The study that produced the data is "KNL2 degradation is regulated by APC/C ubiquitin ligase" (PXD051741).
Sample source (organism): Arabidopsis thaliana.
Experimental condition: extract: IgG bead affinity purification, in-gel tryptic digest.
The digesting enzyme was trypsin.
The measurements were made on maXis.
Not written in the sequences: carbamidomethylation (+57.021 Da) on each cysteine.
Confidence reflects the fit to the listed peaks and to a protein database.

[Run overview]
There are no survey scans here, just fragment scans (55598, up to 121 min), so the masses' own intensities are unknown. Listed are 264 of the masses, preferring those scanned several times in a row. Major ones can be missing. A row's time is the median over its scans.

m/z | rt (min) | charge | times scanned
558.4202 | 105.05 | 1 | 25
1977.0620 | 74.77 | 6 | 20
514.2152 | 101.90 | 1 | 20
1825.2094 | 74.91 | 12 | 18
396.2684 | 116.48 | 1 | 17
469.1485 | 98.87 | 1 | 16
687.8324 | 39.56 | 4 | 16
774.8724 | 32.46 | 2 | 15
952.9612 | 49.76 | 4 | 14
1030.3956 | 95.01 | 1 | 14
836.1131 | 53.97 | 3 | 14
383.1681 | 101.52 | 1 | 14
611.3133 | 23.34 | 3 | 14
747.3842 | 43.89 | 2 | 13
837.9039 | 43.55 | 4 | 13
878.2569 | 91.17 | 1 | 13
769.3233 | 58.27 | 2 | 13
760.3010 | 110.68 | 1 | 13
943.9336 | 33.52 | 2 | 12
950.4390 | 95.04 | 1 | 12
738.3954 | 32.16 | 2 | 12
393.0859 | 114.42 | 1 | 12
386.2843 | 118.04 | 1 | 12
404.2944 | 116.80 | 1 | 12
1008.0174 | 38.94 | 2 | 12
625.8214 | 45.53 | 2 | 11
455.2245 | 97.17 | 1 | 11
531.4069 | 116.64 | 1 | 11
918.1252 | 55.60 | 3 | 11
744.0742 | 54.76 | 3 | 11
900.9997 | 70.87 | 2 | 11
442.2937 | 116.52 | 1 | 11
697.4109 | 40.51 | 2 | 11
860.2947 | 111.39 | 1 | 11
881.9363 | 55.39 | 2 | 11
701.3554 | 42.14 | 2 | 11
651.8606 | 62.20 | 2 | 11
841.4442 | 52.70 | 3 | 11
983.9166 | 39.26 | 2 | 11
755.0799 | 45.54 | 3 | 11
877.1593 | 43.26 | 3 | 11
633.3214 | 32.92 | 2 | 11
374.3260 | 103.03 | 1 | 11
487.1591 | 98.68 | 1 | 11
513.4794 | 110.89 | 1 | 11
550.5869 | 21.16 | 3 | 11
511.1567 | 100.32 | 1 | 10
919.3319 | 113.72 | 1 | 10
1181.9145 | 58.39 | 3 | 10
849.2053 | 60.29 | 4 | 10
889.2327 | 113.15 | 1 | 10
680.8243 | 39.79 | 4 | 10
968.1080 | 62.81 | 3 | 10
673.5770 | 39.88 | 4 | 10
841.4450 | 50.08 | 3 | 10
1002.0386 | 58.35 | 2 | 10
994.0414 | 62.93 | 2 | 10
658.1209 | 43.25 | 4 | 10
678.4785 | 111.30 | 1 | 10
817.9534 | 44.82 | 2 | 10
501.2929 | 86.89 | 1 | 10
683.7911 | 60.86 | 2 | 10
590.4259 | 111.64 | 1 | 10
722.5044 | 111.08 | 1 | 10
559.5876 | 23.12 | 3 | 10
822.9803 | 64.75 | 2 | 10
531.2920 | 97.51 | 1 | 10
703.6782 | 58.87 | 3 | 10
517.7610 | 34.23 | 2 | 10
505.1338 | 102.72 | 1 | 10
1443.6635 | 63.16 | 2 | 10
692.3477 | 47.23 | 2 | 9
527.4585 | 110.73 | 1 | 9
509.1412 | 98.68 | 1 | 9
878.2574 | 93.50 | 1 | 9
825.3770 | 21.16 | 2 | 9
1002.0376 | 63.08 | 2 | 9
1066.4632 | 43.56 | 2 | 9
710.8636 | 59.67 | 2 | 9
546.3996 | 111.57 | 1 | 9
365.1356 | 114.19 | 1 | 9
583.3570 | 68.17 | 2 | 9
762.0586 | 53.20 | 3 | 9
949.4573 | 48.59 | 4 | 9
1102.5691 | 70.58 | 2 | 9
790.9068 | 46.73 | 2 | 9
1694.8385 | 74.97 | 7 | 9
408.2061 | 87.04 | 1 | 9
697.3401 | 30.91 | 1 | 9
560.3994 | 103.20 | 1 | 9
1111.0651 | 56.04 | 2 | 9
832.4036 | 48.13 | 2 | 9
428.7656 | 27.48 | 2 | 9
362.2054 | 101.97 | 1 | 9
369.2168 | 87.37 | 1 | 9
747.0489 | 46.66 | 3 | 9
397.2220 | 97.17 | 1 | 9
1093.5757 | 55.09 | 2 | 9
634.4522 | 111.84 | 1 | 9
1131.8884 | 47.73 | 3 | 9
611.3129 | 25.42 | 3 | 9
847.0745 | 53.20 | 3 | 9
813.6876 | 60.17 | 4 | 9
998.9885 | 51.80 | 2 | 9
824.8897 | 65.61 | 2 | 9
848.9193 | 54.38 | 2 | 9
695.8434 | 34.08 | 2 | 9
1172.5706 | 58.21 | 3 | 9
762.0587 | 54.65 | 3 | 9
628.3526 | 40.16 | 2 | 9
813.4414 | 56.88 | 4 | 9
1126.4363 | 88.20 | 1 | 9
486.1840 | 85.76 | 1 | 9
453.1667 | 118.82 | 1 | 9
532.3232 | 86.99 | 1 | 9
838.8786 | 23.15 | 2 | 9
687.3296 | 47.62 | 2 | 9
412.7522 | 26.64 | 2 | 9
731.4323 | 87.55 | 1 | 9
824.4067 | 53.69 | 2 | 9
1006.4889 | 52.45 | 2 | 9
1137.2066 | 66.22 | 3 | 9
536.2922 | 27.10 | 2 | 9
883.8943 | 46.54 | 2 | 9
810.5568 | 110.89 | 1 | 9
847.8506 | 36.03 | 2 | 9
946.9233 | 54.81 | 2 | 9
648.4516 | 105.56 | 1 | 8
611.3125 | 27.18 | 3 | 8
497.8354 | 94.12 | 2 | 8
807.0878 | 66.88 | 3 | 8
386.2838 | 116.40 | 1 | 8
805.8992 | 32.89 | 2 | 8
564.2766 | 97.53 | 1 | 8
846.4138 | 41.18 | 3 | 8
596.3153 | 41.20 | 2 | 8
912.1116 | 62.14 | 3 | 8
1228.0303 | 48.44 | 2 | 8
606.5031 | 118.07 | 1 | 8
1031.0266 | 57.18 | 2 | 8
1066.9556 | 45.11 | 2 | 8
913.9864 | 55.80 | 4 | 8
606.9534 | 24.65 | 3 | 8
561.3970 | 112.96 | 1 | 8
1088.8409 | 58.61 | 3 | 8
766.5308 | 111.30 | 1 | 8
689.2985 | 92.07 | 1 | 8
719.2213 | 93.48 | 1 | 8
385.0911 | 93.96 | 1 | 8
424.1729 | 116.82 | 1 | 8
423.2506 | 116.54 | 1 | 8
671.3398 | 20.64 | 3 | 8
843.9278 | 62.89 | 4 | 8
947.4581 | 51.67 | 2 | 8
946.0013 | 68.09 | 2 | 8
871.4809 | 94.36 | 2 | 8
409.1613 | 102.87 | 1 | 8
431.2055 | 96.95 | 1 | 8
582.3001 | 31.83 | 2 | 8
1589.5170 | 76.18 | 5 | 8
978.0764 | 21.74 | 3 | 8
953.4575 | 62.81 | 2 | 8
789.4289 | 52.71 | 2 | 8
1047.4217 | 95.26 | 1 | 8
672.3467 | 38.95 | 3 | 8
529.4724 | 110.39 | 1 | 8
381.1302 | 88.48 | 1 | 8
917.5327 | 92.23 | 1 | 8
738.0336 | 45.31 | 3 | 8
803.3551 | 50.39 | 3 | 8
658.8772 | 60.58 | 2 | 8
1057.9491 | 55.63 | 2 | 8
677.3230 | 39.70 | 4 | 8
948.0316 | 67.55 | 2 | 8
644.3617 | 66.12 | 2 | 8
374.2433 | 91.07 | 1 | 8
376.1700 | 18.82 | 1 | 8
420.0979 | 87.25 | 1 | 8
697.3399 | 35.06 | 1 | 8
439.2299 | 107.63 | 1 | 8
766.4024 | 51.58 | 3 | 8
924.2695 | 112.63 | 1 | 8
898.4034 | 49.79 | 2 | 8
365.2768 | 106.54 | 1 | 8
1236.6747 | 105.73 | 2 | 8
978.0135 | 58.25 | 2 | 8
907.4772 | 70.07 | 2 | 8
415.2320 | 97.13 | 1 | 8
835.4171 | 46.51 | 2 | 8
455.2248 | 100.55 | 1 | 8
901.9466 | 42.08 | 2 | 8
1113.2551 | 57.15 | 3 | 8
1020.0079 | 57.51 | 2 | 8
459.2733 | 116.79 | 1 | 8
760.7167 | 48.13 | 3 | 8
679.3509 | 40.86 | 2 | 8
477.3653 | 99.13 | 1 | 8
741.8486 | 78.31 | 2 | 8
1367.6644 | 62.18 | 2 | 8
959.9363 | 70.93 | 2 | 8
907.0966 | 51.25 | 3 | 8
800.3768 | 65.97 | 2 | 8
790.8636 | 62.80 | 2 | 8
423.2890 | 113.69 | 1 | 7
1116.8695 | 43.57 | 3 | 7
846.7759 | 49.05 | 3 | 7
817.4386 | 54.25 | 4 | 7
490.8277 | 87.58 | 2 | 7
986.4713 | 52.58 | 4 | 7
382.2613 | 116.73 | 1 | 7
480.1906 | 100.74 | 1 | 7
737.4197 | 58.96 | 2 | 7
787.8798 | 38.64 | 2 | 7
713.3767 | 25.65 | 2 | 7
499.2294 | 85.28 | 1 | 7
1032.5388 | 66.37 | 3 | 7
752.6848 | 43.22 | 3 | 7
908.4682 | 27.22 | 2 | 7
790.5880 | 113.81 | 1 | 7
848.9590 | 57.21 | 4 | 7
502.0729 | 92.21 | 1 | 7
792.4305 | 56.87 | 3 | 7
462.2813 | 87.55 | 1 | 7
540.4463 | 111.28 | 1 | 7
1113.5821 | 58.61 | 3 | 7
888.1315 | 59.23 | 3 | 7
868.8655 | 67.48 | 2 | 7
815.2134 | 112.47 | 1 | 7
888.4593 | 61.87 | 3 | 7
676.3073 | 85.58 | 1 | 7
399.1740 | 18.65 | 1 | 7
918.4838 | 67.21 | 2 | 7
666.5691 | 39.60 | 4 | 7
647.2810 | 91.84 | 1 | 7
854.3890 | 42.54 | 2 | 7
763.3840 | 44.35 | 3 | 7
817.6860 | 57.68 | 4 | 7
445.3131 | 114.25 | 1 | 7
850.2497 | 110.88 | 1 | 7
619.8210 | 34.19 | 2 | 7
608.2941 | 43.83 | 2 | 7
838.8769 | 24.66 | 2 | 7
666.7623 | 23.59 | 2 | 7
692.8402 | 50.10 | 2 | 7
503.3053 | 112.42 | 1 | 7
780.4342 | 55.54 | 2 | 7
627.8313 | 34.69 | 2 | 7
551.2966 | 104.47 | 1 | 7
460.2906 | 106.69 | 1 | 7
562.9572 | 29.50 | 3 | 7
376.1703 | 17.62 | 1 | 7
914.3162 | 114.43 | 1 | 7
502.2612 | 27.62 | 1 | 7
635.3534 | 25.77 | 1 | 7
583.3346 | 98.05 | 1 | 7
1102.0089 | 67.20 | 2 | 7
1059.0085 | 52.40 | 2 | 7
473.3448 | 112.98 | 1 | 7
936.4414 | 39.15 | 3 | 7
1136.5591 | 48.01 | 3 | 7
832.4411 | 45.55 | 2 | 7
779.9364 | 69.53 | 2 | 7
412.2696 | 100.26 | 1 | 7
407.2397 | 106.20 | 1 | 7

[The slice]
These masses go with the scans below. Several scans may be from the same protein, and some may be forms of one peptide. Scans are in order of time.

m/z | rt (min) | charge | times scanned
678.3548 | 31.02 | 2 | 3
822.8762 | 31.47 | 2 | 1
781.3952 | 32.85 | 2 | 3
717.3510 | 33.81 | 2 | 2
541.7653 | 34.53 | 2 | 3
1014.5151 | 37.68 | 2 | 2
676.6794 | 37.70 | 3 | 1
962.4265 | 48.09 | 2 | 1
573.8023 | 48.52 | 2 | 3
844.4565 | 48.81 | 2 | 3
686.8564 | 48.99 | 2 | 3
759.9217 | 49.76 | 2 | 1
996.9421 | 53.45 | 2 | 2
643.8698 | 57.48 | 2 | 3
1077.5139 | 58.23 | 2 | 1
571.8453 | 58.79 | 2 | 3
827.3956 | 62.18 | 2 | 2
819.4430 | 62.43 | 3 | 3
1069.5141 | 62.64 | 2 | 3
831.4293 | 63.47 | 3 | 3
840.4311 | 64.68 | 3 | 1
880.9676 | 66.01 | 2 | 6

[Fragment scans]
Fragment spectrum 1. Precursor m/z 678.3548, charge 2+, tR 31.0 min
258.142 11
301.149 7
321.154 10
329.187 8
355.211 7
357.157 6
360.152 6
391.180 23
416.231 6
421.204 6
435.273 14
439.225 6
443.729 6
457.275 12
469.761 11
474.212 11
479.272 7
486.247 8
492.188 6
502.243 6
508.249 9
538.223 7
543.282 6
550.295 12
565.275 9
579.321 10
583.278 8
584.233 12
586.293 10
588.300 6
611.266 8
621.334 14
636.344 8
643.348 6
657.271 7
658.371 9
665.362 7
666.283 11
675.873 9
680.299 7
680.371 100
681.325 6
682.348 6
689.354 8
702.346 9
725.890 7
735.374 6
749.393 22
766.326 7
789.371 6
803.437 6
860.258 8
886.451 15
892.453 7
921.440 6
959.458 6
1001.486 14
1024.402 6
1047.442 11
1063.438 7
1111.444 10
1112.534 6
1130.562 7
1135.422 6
Putative peptide: LIQDHQADFLR
Probability correct: 0.99
Fragment annotation: 435.273 = y3, 443.729 = y7^2+, 550.295 = y4, 565.275 = y9^2+, 621.334 = y5, 735.374 = b6, 749.393 = y6, 886.451 = y7, 921.440 = b8, 1001.486 = y8

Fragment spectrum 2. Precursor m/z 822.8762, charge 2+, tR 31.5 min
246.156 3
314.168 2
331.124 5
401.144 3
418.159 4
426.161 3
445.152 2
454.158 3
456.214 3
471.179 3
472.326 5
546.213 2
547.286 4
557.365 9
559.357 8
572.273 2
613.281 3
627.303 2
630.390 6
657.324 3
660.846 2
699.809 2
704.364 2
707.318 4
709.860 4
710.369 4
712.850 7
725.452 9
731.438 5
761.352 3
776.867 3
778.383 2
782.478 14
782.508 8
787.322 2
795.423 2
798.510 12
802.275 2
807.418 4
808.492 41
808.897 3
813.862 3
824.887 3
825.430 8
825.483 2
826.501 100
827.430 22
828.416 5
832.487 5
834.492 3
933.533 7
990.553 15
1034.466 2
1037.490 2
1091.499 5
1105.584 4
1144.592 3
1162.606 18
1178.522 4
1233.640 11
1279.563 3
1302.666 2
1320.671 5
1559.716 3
Putative peptide: AFFTSGGSDANDTQVK
Probability correct: 0.90
Fragment annotation: 704.364 = y6, 813.862 = p-H2O^2+, 1034.466 = y10, 1091.499 = y11, 1178.522 = y12, 1279.563 = y13

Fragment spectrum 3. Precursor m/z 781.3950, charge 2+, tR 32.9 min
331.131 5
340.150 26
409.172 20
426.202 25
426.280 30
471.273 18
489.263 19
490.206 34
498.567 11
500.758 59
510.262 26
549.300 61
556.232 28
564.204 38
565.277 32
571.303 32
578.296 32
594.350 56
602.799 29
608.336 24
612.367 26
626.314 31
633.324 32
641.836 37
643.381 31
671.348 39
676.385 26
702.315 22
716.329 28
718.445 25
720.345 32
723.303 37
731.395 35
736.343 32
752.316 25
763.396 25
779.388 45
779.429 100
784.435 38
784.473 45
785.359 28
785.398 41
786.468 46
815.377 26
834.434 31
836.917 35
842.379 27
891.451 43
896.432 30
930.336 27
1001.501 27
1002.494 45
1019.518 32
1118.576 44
Putative peptide: NIESVQGADVYPAAK
Probability correct: 0.90
Fragment annotation: 340.150 = b3-NH3, 426.202 = b4-H2O, 510.262 = y10^2+, 549.300 = y5, 671.348 = b6, 763.396 = y7, 834.434 = y8, 891.451 = y9, 1001.501 = y10-H2O, 1002.494 = y10-NH3, 1019.518 = y10, 1118.576 = y11

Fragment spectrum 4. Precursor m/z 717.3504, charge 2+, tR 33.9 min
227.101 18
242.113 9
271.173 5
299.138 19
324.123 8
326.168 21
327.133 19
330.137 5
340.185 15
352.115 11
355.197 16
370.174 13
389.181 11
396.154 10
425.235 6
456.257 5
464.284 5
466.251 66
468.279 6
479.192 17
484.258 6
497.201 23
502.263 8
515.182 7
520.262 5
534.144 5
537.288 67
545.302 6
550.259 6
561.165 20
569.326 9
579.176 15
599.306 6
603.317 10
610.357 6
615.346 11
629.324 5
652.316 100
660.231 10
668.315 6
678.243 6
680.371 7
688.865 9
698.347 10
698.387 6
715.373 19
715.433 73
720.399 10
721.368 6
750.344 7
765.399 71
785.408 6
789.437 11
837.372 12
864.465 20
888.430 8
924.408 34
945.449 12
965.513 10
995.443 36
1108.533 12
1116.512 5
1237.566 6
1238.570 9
Putative peptide: VPEIASSEEMVSR
Probability correct: 0.90
Fragment annotation: 326.168 = b3, 750.344 = y6, 837.372 = y7, 924.408 = y8, 995.443 = y9, 1108.533 = y10, 1237.566 = y11, 1238.570 = y11 isotope

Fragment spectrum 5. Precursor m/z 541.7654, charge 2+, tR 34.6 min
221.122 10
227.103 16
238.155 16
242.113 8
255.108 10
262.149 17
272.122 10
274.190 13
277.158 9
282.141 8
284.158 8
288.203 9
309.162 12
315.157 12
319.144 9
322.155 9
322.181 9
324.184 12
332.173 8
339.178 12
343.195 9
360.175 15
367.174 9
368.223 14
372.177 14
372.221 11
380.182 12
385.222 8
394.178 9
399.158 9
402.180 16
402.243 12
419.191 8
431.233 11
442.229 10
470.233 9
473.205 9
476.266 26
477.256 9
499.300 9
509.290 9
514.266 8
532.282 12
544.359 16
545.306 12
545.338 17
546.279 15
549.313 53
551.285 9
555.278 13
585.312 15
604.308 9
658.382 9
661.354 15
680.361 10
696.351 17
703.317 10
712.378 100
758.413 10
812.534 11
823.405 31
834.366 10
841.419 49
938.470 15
Putative peptide: SGPEYFLNR
Probability correct: 0.99
Fragment annotation: 242.113 = b3, 385.222 = y3-NH3, 402.243 = y3, 532.282 = y4-NH3, 549.313 = y4, 712.378 = y5, 823.405 = y6-H2O, 841.419 = y6, 938.470 = y7

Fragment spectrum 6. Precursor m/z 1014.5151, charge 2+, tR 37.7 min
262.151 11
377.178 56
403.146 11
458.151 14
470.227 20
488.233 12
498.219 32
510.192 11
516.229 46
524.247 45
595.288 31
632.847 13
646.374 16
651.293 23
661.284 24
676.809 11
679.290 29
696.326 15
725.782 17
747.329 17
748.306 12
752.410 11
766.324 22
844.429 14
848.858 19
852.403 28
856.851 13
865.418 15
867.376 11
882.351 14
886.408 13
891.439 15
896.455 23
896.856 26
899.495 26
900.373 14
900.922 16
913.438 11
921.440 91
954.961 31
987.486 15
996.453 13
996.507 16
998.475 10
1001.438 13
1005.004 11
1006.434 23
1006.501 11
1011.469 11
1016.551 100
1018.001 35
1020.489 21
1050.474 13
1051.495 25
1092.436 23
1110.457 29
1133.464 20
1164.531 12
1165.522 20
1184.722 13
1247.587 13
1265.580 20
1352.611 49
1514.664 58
Putative peptide: GTHFEIEVKPEDSVVDVK
Probability correct: 0.60
Other candidates: another sequence or form, 0.40
Fragment annotation: 646.374 = y6, 913.438 = b8, 987.486 = y9

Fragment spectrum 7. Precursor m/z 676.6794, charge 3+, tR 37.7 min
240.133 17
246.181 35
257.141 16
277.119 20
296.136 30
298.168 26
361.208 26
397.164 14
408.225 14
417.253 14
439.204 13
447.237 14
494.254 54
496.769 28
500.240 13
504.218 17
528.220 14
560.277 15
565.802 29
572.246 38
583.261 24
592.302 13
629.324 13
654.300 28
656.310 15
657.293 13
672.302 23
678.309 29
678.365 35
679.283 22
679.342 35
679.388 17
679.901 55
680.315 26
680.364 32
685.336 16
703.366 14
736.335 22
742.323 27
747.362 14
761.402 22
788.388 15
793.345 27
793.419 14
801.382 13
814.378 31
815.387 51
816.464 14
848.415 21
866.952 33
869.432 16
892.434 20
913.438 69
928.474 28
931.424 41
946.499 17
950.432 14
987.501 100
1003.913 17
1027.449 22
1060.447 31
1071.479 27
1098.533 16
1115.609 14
Putative peptide: GTHFEIEVKPEDSVVDVK
Probability correct: 0.99
Fragment annotation: 246.181 = y2, 296.136 = b3, 361.208 = y3, 494.254 = y9^2+, 572.246 = b5, 685.336 = b6, 761.402 = y7, 793.419 = y14^2+, 814.378 = b7, 866.952 = y15^2+, 913.438 = b8, 987.501 = y9, 1115.609 = y10

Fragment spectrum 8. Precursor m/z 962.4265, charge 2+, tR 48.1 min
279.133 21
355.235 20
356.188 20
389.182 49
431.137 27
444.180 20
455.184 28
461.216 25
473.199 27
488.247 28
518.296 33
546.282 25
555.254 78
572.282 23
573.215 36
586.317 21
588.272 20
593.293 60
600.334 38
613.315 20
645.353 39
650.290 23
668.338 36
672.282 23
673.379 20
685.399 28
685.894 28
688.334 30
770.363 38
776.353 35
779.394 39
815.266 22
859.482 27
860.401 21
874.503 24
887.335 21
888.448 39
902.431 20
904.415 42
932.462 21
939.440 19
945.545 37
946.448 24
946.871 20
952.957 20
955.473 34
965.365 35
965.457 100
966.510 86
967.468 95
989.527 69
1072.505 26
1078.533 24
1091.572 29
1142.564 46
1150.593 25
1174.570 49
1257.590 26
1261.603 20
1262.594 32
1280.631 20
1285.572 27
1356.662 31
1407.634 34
Putative peptide: N(deam)GEEDTGETMTLVQAAEK
Probability correct: 0.70
Other candidates: another sequence or form, 0.30
Fragment annotation: 431.137 = b4, 546.282 = y5, 645.353 = y6, 815.266 = b8-H2O, 859.482 = y8, 1091.572 = y10

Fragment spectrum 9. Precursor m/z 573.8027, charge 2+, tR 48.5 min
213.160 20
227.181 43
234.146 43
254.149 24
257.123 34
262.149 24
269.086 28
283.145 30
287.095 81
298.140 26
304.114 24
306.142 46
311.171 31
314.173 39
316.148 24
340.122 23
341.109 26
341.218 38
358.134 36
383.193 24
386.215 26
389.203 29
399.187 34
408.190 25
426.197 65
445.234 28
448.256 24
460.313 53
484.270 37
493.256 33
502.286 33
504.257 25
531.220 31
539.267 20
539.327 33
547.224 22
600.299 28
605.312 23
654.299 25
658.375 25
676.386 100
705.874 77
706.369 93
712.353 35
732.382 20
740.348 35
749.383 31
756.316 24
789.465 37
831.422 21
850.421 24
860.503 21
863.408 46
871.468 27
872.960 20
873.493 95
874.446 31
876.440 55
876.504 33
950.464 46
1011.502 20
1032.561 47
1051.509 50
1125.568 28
Putative peptide: N(deam)GNALTDSLLK
Probability correct: 0.70
Other candidates: NGN(deam)ALTDSLLK, 0.20
Fragment annotation, assuming the first: 269.086 = b3-H2O, 287.095 = b3, 340.122 = b4-H2O, 341.109 = b4-NH3, 358.134 = b4, 460.313 = y4, 658.375 = y6-H2O, 676.386 = y6, 756.316 = b8-H2O, 789.465 = y7, 860.503 = y8

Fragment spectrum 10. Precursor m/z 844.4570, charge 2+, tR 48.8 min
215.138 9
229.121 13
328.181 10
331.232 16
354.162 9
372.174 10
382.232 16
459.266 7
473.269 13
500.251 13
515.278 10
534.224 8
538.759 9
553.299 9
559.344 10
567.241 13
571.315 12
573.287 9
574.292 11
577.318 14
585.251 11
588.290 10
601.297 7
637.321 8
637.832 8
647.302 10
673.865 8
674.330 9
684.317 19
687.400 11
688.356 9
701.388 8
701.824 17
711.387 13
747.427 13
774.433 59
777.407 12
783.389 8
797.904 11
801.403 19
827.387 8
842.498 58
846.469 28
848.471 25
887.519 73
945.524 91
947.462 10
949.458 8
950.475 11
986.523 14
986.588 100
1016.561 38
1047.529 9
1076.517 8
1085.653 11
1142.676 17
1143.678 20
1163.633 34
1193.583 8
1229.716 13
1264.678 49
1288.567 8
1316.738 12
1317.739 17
Putative peptide: ELESSGVVISQDLALK
Probability correct: 0.99
Fragment annotation: 215.138 = a2, 331.232 = y3, 354.162 = b3-H2O, 372.174 = b3, 559.344 = y5, 585.251 = b6-H2O, 684.317 = b7-H2O, 687.400 = y6, 774.433 = y7, 783.389 = b8-H2O, 801.403 = b8, 887.519 = y8, 986.588 = y9, 1085.653 = y10, 1142.676 = y11, 1143.678 = y11 isotope, 1229.716 = y12, 1316.738 = y13, 1317.739 = y13 isotope

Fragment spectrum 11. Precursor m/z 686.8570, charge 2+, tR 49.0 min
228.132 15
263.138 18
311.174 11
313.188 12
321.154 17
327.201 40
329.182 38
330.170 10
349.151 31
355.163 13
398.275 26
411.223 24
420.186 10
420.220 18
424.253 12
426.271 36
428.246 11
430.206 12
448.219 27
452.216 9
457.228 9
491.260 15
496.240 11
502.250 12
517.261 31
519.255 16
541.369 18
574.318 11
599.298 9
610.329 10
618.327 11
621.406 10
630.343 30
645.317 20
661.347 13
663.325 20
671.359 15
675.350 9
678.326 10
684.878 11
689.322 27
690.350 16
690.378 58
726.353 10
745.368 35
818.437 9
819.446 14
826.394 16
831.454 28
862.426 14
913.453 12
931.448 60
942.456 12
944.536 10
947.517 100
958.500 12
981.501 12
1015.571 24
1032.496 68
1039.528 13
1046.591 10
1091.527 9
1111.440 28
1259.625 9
Putative peptide: LGGLTWDLPEGSK
Probability correct: 0.99
Fragment annotation: 228.132 = b3, 329.182 = int. GGLT, 424.253 = b5-H2O, 457.228 = y8-H2O^2+, 517.261 = y5, 610.329 = b6-H2O, 630.343 = y6, 745.368 = y7, 931.448 = y8, 1032.496 = y9, 1259.625 = y12

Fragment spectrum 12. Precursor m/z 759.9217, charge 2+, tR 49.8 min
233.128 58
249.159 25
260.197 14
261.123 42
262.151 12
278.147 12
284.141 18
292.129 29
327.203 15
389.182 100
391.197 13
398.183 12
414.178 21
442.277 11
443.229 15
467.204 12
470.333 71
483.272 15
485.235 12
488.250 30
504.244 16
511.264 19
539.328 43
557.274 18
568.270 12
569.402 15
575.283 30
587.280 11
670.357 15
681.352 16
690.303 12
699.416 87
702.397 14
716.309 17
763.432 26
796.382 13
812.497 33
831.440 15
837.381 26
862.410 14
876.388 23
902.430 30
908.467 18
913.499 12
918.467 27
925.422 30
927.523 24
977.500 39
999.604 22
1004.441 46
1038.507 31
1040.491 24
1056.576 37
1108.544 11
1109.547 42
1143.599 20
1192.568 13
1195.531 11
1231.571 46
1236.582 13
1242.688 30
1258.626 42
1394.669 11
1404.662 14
Putative peptide: YINEDTTIVPLIK
Probability correct: 0.90
Fragment annotation: 249.159 = a2, 260.197 = y2, 391.197 = b3, 470.333 = y4, 569.402 = y5, 999.604 = y9, 1242.688 = y11

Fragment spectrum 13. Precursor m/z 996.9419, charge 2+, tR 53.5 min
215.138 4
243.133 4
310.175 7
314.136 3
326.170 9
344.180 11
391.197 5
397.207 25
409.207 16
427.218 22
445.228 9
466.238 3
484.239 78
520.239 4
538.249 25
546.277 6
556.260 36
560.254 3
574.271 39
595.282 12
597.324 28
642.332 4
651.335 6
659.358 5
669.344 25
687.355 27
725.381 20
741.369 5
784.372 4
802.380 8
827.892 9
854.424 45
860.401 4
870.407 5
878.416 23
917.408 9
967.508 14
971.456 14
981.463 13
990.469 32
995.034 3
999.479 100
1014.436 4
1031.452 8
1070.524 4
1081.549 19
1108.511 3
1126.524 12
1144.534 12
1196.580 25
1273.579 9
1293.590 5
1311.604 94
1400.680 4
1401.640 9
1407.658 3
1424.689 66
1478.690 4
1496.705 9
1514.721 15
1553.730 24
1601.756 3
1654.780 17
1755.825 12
Putative peptide: YDAEEDSLVTEFYQQR
Probability correct: 0.90
Fragment annotation: 741.369 = y5, 870.407 = y6, 971.456 = y7, 1070.524 = y8, 1496.705 = y12-H2O, 1514.721 = y12

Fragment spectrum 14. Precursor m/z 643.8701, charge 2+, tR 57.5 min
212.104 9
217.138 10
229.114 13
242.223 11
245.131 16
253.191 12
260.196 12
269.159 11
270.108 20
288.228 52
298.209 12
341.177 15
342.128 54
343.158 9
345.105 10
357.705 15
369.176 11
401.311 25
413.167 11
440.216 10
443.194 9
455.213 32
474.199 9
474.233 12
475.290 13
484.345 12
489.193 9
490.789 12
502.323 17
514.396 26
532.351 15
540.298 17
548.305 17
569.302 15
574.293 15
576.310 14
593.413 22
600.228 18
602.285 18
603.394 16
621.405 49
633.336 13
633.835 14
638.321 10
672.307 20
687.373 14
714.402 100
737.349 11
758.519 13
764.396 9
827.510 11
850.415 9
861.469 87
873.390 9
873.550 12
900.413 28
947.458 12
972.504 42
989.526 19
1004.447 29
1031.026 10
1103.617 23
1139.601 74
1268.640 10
Putative peptide: IALQFPDELLK
Probability correct: 0.99
Fragment annotation: 260.196 = y2, 298.209 = b3, 342.128 = int. PDE, 357.705 = y6^2+, 455.213 = int. PDEL, 489.193 = int. FPDE, 502.323 = y4, 714.402 = y6, 861.469 = y7, 972.504 = y8-NH3, 989.526 = y8

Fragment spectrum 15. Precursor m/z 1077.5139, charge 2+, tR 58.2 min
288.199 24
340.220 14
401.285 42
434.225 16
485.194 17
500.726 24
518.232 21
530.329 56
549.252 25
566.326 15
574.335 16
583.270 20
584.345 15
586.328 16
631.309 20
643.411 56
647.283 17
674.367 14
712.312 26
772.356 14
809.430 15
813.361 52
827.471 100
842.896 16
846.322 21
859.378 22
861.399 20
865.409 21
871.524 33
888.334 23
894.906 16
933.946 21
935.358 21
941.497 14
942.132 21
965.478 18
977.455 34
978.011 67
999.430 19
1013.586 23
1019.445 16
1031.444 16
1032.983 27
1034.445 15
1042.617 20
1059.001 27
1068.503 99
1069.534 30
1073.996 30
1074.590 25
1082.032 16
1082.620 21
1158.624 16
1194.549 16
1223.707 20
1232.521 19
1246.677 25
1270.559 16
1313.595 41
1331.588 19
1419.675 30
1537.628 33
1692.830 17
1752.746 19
Putative peptide: SLSSSGQDM(ox)SDTADLLEIIR
Probability correct: 0.90
Fragment annotation: 288.199 = y2, 401.285 = y3, 530.329 = y4, 643.411 = y5, 871.524 = y7, 933.946 = y17^2+, 977.455 = y18^2+, 1068.503 = p-H2O^2+, 1158.624 = y10, 1692.830 = y15

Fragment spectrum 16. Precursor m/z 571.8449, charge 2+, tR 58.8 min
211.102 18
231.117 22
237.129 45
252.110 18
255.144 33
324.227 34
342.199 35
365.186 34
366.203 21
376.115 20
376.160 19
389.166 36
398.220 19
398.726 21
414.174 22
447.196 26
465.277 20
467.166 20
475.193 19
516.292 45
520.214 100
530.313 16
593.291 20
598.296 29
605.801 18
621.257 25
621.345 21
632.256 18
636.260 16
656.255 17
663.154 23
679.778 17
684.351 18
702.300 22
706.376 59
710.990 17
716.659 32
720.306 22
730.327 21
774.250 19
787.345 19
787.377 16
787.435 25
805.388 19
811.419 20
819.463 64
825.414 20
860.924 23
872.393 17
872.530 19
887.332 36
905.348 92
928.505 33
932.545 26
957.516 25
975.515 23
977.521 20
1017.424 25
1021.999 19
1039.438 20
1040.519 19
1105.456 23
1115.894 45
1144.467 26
Putative peptide: IPLILEVMSK
Probability correct: 0.90
Fragment annotation: 324.227 = b3, 365.186 = y3, 593.291 = y5, 706.376 = y6, 819.463 = y7, 932.545 = y8

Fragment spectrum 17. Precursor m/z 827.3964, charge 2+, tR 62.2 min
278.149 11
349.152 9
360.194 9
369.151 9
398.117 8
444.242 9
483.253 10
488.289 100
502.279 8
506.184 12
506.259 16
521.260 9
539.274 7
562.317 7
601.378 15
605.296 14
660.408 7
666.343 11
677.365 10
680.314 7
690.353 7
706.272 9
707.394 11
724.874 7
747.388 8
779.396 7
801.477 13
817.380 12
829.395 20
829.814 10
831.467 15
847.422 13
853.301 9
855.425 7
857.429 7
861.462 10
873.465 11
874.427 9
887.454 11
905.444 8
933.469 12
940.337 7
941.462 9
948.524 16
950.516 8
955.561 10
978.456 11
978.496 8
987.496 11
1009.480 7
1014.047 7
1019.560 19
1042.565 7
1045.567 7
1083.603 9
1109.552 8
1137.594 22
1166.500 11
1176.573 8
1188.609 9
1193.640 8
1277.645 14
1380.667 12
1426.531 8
Putative peptide: DGGFEEAM(ox)SLLPIMK
Probability correct: 0.99
Fragment annotation: 278.149 = y2, 488.289 = y4, 506.184 = b5, 601.378 = y5, 706.272 = b7, 801.477 = y7, 853.301 = b8, 940.337 = b9, 948.524 = y8, 955.561 = y9-CH4SO, 1019.560 = y9, 1166.500 = b11, 1277.645 = y11

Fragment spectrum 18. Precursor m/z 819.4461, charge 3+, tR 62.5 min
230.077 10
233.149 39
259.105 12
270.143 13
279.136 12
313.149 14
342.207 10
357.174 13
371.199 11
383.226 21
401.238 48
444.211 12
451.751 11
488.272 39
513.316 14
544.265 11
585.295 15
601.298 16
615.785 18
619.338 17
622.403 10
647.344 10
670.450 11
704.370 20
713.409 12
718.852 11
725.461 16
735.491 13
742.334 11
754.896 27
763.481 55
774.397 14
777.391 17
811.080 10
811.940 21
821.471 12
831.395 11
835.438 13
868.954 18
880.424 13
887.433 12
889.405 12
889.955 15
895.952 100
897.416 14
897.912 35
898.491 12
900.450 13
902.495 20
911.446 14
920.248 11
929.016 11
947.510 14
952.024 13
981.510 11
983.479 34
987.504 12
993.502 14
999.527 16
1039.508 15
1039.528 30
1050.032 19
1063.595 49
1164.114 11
Putative peptide: SDKPIMILYGLEYAHVIPQIR
Probability correct: 0.40
Other candidates: another sequence or form, 0.60
Fragment annotation: 313.149 = b3-H2O, 513.316 = y4, 725.461 = y6, 898.491 = b8, 1063.595 = y18^2+

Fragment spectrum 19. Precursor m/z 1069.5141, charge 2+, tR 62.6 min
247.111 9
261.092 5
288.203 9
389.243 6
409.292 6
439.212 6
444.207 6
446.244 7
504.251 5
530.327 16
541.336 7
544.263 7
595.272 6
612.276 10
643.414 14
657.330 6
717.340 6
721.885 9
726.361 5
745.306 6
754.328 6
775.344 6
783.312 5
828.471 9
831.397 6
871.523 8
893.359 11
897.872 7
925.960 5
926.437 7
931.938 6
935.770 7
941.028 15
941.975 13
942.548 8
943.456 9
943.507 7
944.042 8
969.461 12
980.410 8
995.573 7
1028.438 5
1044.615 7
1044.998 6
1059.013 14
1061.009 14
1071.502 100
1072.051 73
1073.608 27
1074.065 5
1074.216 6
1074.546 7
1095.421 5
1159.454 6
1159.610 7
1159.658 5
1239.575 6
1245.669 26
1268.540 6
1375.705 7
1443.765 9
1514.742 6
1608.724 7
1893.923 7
Against scan 15, this peptide measures about 16.00 Da lighter. Recurring here: scan 15's y2, y4, y5 and y7. Moved by the same mass, divided by the ion's charge: scan 15's y17^2+ to 925.960, y18^2+ to 969.461.
Putative peptide: SLSSSGQDMSDTADLLEIIR
Probability correct: 0.99
Fragment annotation: 288.203 = y2, 444.207 = b5-H2O, 530.327 = y4, 643.414 = y5, 745.306 = b8-NH3, 871.523 = y7, 893.359 = b9, 925.960 = y17^2+, 942.548 = y8, 969.461 = y18^2+, 980.410 = b10, 1061.009 = p-NH3^2+, 1095.421 = b11, 1245.669 = y11, 1608.724 = b16

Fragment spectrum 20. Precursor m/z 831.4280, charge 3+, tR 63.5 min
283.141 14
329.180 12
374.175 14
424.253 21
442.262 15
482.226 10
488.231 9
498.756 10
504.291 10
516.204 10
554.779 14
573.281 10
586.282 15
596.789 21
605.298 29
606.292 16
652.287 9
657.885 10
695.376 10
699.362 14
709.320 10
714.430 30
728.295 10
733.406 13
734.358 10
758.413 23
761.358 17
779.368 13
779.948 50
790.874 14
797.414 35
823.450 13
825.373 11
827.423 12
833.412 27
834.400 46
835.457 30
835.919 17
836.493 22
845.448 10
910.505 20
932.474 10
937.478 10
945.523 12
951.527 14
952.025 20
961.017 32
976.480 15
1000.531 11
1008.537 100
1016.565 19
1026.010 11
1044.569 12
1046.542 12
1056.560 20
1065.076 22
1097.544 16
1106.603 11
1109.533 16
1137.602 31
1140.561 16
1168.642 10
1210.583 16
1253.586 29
Putative peptide: LVSAAVEQLNTLPFYHSFWNR
Probability correct: 0.90
Fragment annotation: 424.253 = b5-H2O, 442.262 = b5, 734.358 = y11^2+, 976.480 = y15^2+, 1000.531 = b18-H2O^2+, 1008.537 = b10-NH3, 1026.010 = y16^2+, 1140.561 = y19^2+, 1253.586 = y9

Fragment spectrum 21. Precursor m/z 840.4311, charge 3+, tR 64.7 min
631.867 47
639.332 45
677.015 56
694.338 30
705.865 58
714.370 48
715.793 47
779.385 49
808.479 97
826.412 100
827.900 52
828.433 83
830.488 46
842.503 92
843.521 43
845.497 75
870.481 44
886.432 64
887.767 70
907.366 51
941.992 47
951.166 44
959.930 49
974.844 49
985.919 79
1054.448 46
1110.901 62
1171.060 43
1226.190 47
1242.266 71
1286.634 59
Putative peptide: not identified

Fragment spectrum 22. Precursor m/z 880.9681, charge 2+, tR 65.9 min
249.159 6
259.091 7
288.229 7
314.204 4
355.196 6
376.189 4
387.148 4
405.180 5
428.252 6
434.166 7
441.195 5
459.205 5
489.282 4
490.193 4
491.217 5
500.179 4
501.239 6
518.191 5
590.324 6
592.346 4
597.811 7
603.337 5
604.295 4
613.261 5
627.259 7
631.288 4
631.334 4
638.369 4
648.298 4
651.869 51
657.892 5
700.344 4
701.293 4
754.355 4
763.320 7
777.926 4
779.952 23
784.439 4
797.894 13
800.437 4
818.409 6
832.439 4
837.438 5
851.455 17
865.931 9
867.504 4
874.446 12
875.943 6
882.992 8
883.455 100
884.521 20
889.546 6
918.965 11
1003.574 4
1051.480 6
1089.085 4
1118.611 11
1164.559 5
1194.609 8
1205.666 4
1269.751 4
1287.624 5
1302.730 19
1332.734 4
Putative peptide: EEISPPEISTFASLLK
Probability correct: 0.60
Other candidates: another sequence or form, 0.40
Fragment annotation: 259.091 = b2, 441.195 = b4-H2O, 459.205 = b4, 603.337 = y11^2+, 651.869 = y12^2+, 1205.666 = y11, 1302.730 = y12

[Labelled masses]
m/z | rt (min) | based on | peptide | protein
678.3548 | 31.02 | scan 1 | LIQDHQADFLR | RAD23C
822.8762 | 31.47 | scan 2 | AFFTSGGSDANDTQVK | POP2
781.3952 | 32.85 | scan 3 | NIESVQGADVYPAAK | RAD23C
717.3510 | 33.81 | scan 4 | VPEIASSEEMVSR | Neurochondrin family protein (A0A654FUU3)
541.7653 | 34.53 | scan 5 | SGPEYFLNR | 2-(3-amino-3-carboxypropyl)histidine synthase subunit 2 (A0A178VG74)
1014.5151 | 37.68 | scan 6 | GTHFEIEVKPEDSVVDVK (uncertain) | RAD23C, if the peptide is right
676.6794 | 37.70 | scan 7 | GTHFEIEVKPEDSVVDVK | RAD23C
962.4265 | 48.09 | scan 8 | N(deam)GEEDTGETMTLVQAAEK (uncertain) | 2-(3-amino-3-carboxypropyl)histidine synthase subunit 2 (A0A178VG74), if the peptide is right
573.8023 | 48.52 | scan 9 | N(deam)GNALTDSLLK (site uncertain) | Pentatricopeptide repeat-containing protein At3g02490, mitochondrial (A0A5S9Y4W8)
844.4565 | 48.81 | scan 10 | ELESSGVVISQDLALK | Pentatricopeptide repeat-containing protein At3g02490, mitochondrial (A0A5S9Y4W8)
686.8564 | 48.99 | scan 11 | LGGLTWDLPEGSK | 2-(3-amino-3-carboxypropyl)histidine synthase subunit 2 (A0A178VG74)
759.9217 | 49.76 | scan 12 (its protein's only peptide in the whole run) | YINEDTTIVPLIK | Cytosolic IMP-GMP specific 5-nucleotidase, putative (Q8RWN4) (rests on one peptide)
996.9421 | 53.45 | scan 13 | YDAEEDSLVTEFYQQR | 2-(3-amino-3-carboxypropyl)histidine synthase subunit 2 (A0A178VG74)
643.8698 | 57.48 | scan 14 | IALQFPDELLK | 2-(3-amino-3-carboxypropyl)histidine synthase subunit 2 (A0A178VG74)
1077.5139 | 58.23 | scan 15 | SLSSSGQDM(ox)SDTADLLEIIR | Neurochondrin family protein (A0A654FUU3)
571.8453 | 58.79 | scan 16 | IPLILEVMSK | Neurochondrin family protein (A0A654FUU3)
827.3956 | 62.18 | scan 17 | DGGFEEAM(ox)SLLPIMK | Pentatricopeptide repeat-containing protein At3g02490, mitochondrial (A0A5S9Y4W8)
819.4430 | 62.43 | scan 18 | SDKPIMILYGLEYAHVIPQIR (only a guess) | 2-(3-amino-3-carboxypropyl)histidine synthase subunit 2 (A0A178VG74), if the peptide is right
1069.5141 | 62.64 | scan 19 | SLSSSGQDMSDTADLLEIIR | Neurochondrin family protein (A0A654FUU3)
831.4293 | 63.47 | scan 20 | LVSAAVEQLNTLPFYHSFWNR | POP2
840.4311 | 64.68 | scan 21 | unassigned | -
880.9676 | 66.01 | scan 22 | EEISPPEISTFASLLK (uncertain) | Neurochondrin family protein (A0A654FUU3), if the peptide is right

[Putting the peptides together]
- Scans 1, 3 and 7: 3 peptides of Ubiquitin receptor RAD23c (RAD23C, Q84L31). These scans cover residues 10-27, 29-43 and 330-340 of its 419 residues. Scan 6 may belong here too.
- Scans 2 and 20: 2 peptides of Gamma-aminobutyrate transaminase POP2, mitochondrial (POP2, Q94CE5). These scans cover residues 108-128 and 152-167 of its 504 residues.
- Scans 4, 15, 16 and 19: 3 peptides of Neurochondrin family protein (At4g32050, A0A654FUU3). These scans cover residues 93-115 and 579-598 of its 618 residues. Scan 22 may belong here too.
- Scans 5, 11, 13 and 14: 4 peptides of 2-(3-amino-3-carboxypropyl)histidine synthase subunit 2 (AXX17_At3g54040, A0A178VG74). These scans cover residues 26-36, 201-213, 244-259 and 452-460 of its 491 residues. Scans 8 and 18 may belong here too.
- Scans 9, 10 and 17: 3 peptides of Pentatricopeptide repeat-containing protein At3g02490, mitochondrial (C24_LOCUS22266, A0A5S9Y4W8). These scans cover residues 106-121, 390-400 and 556-570 of its 667 residues.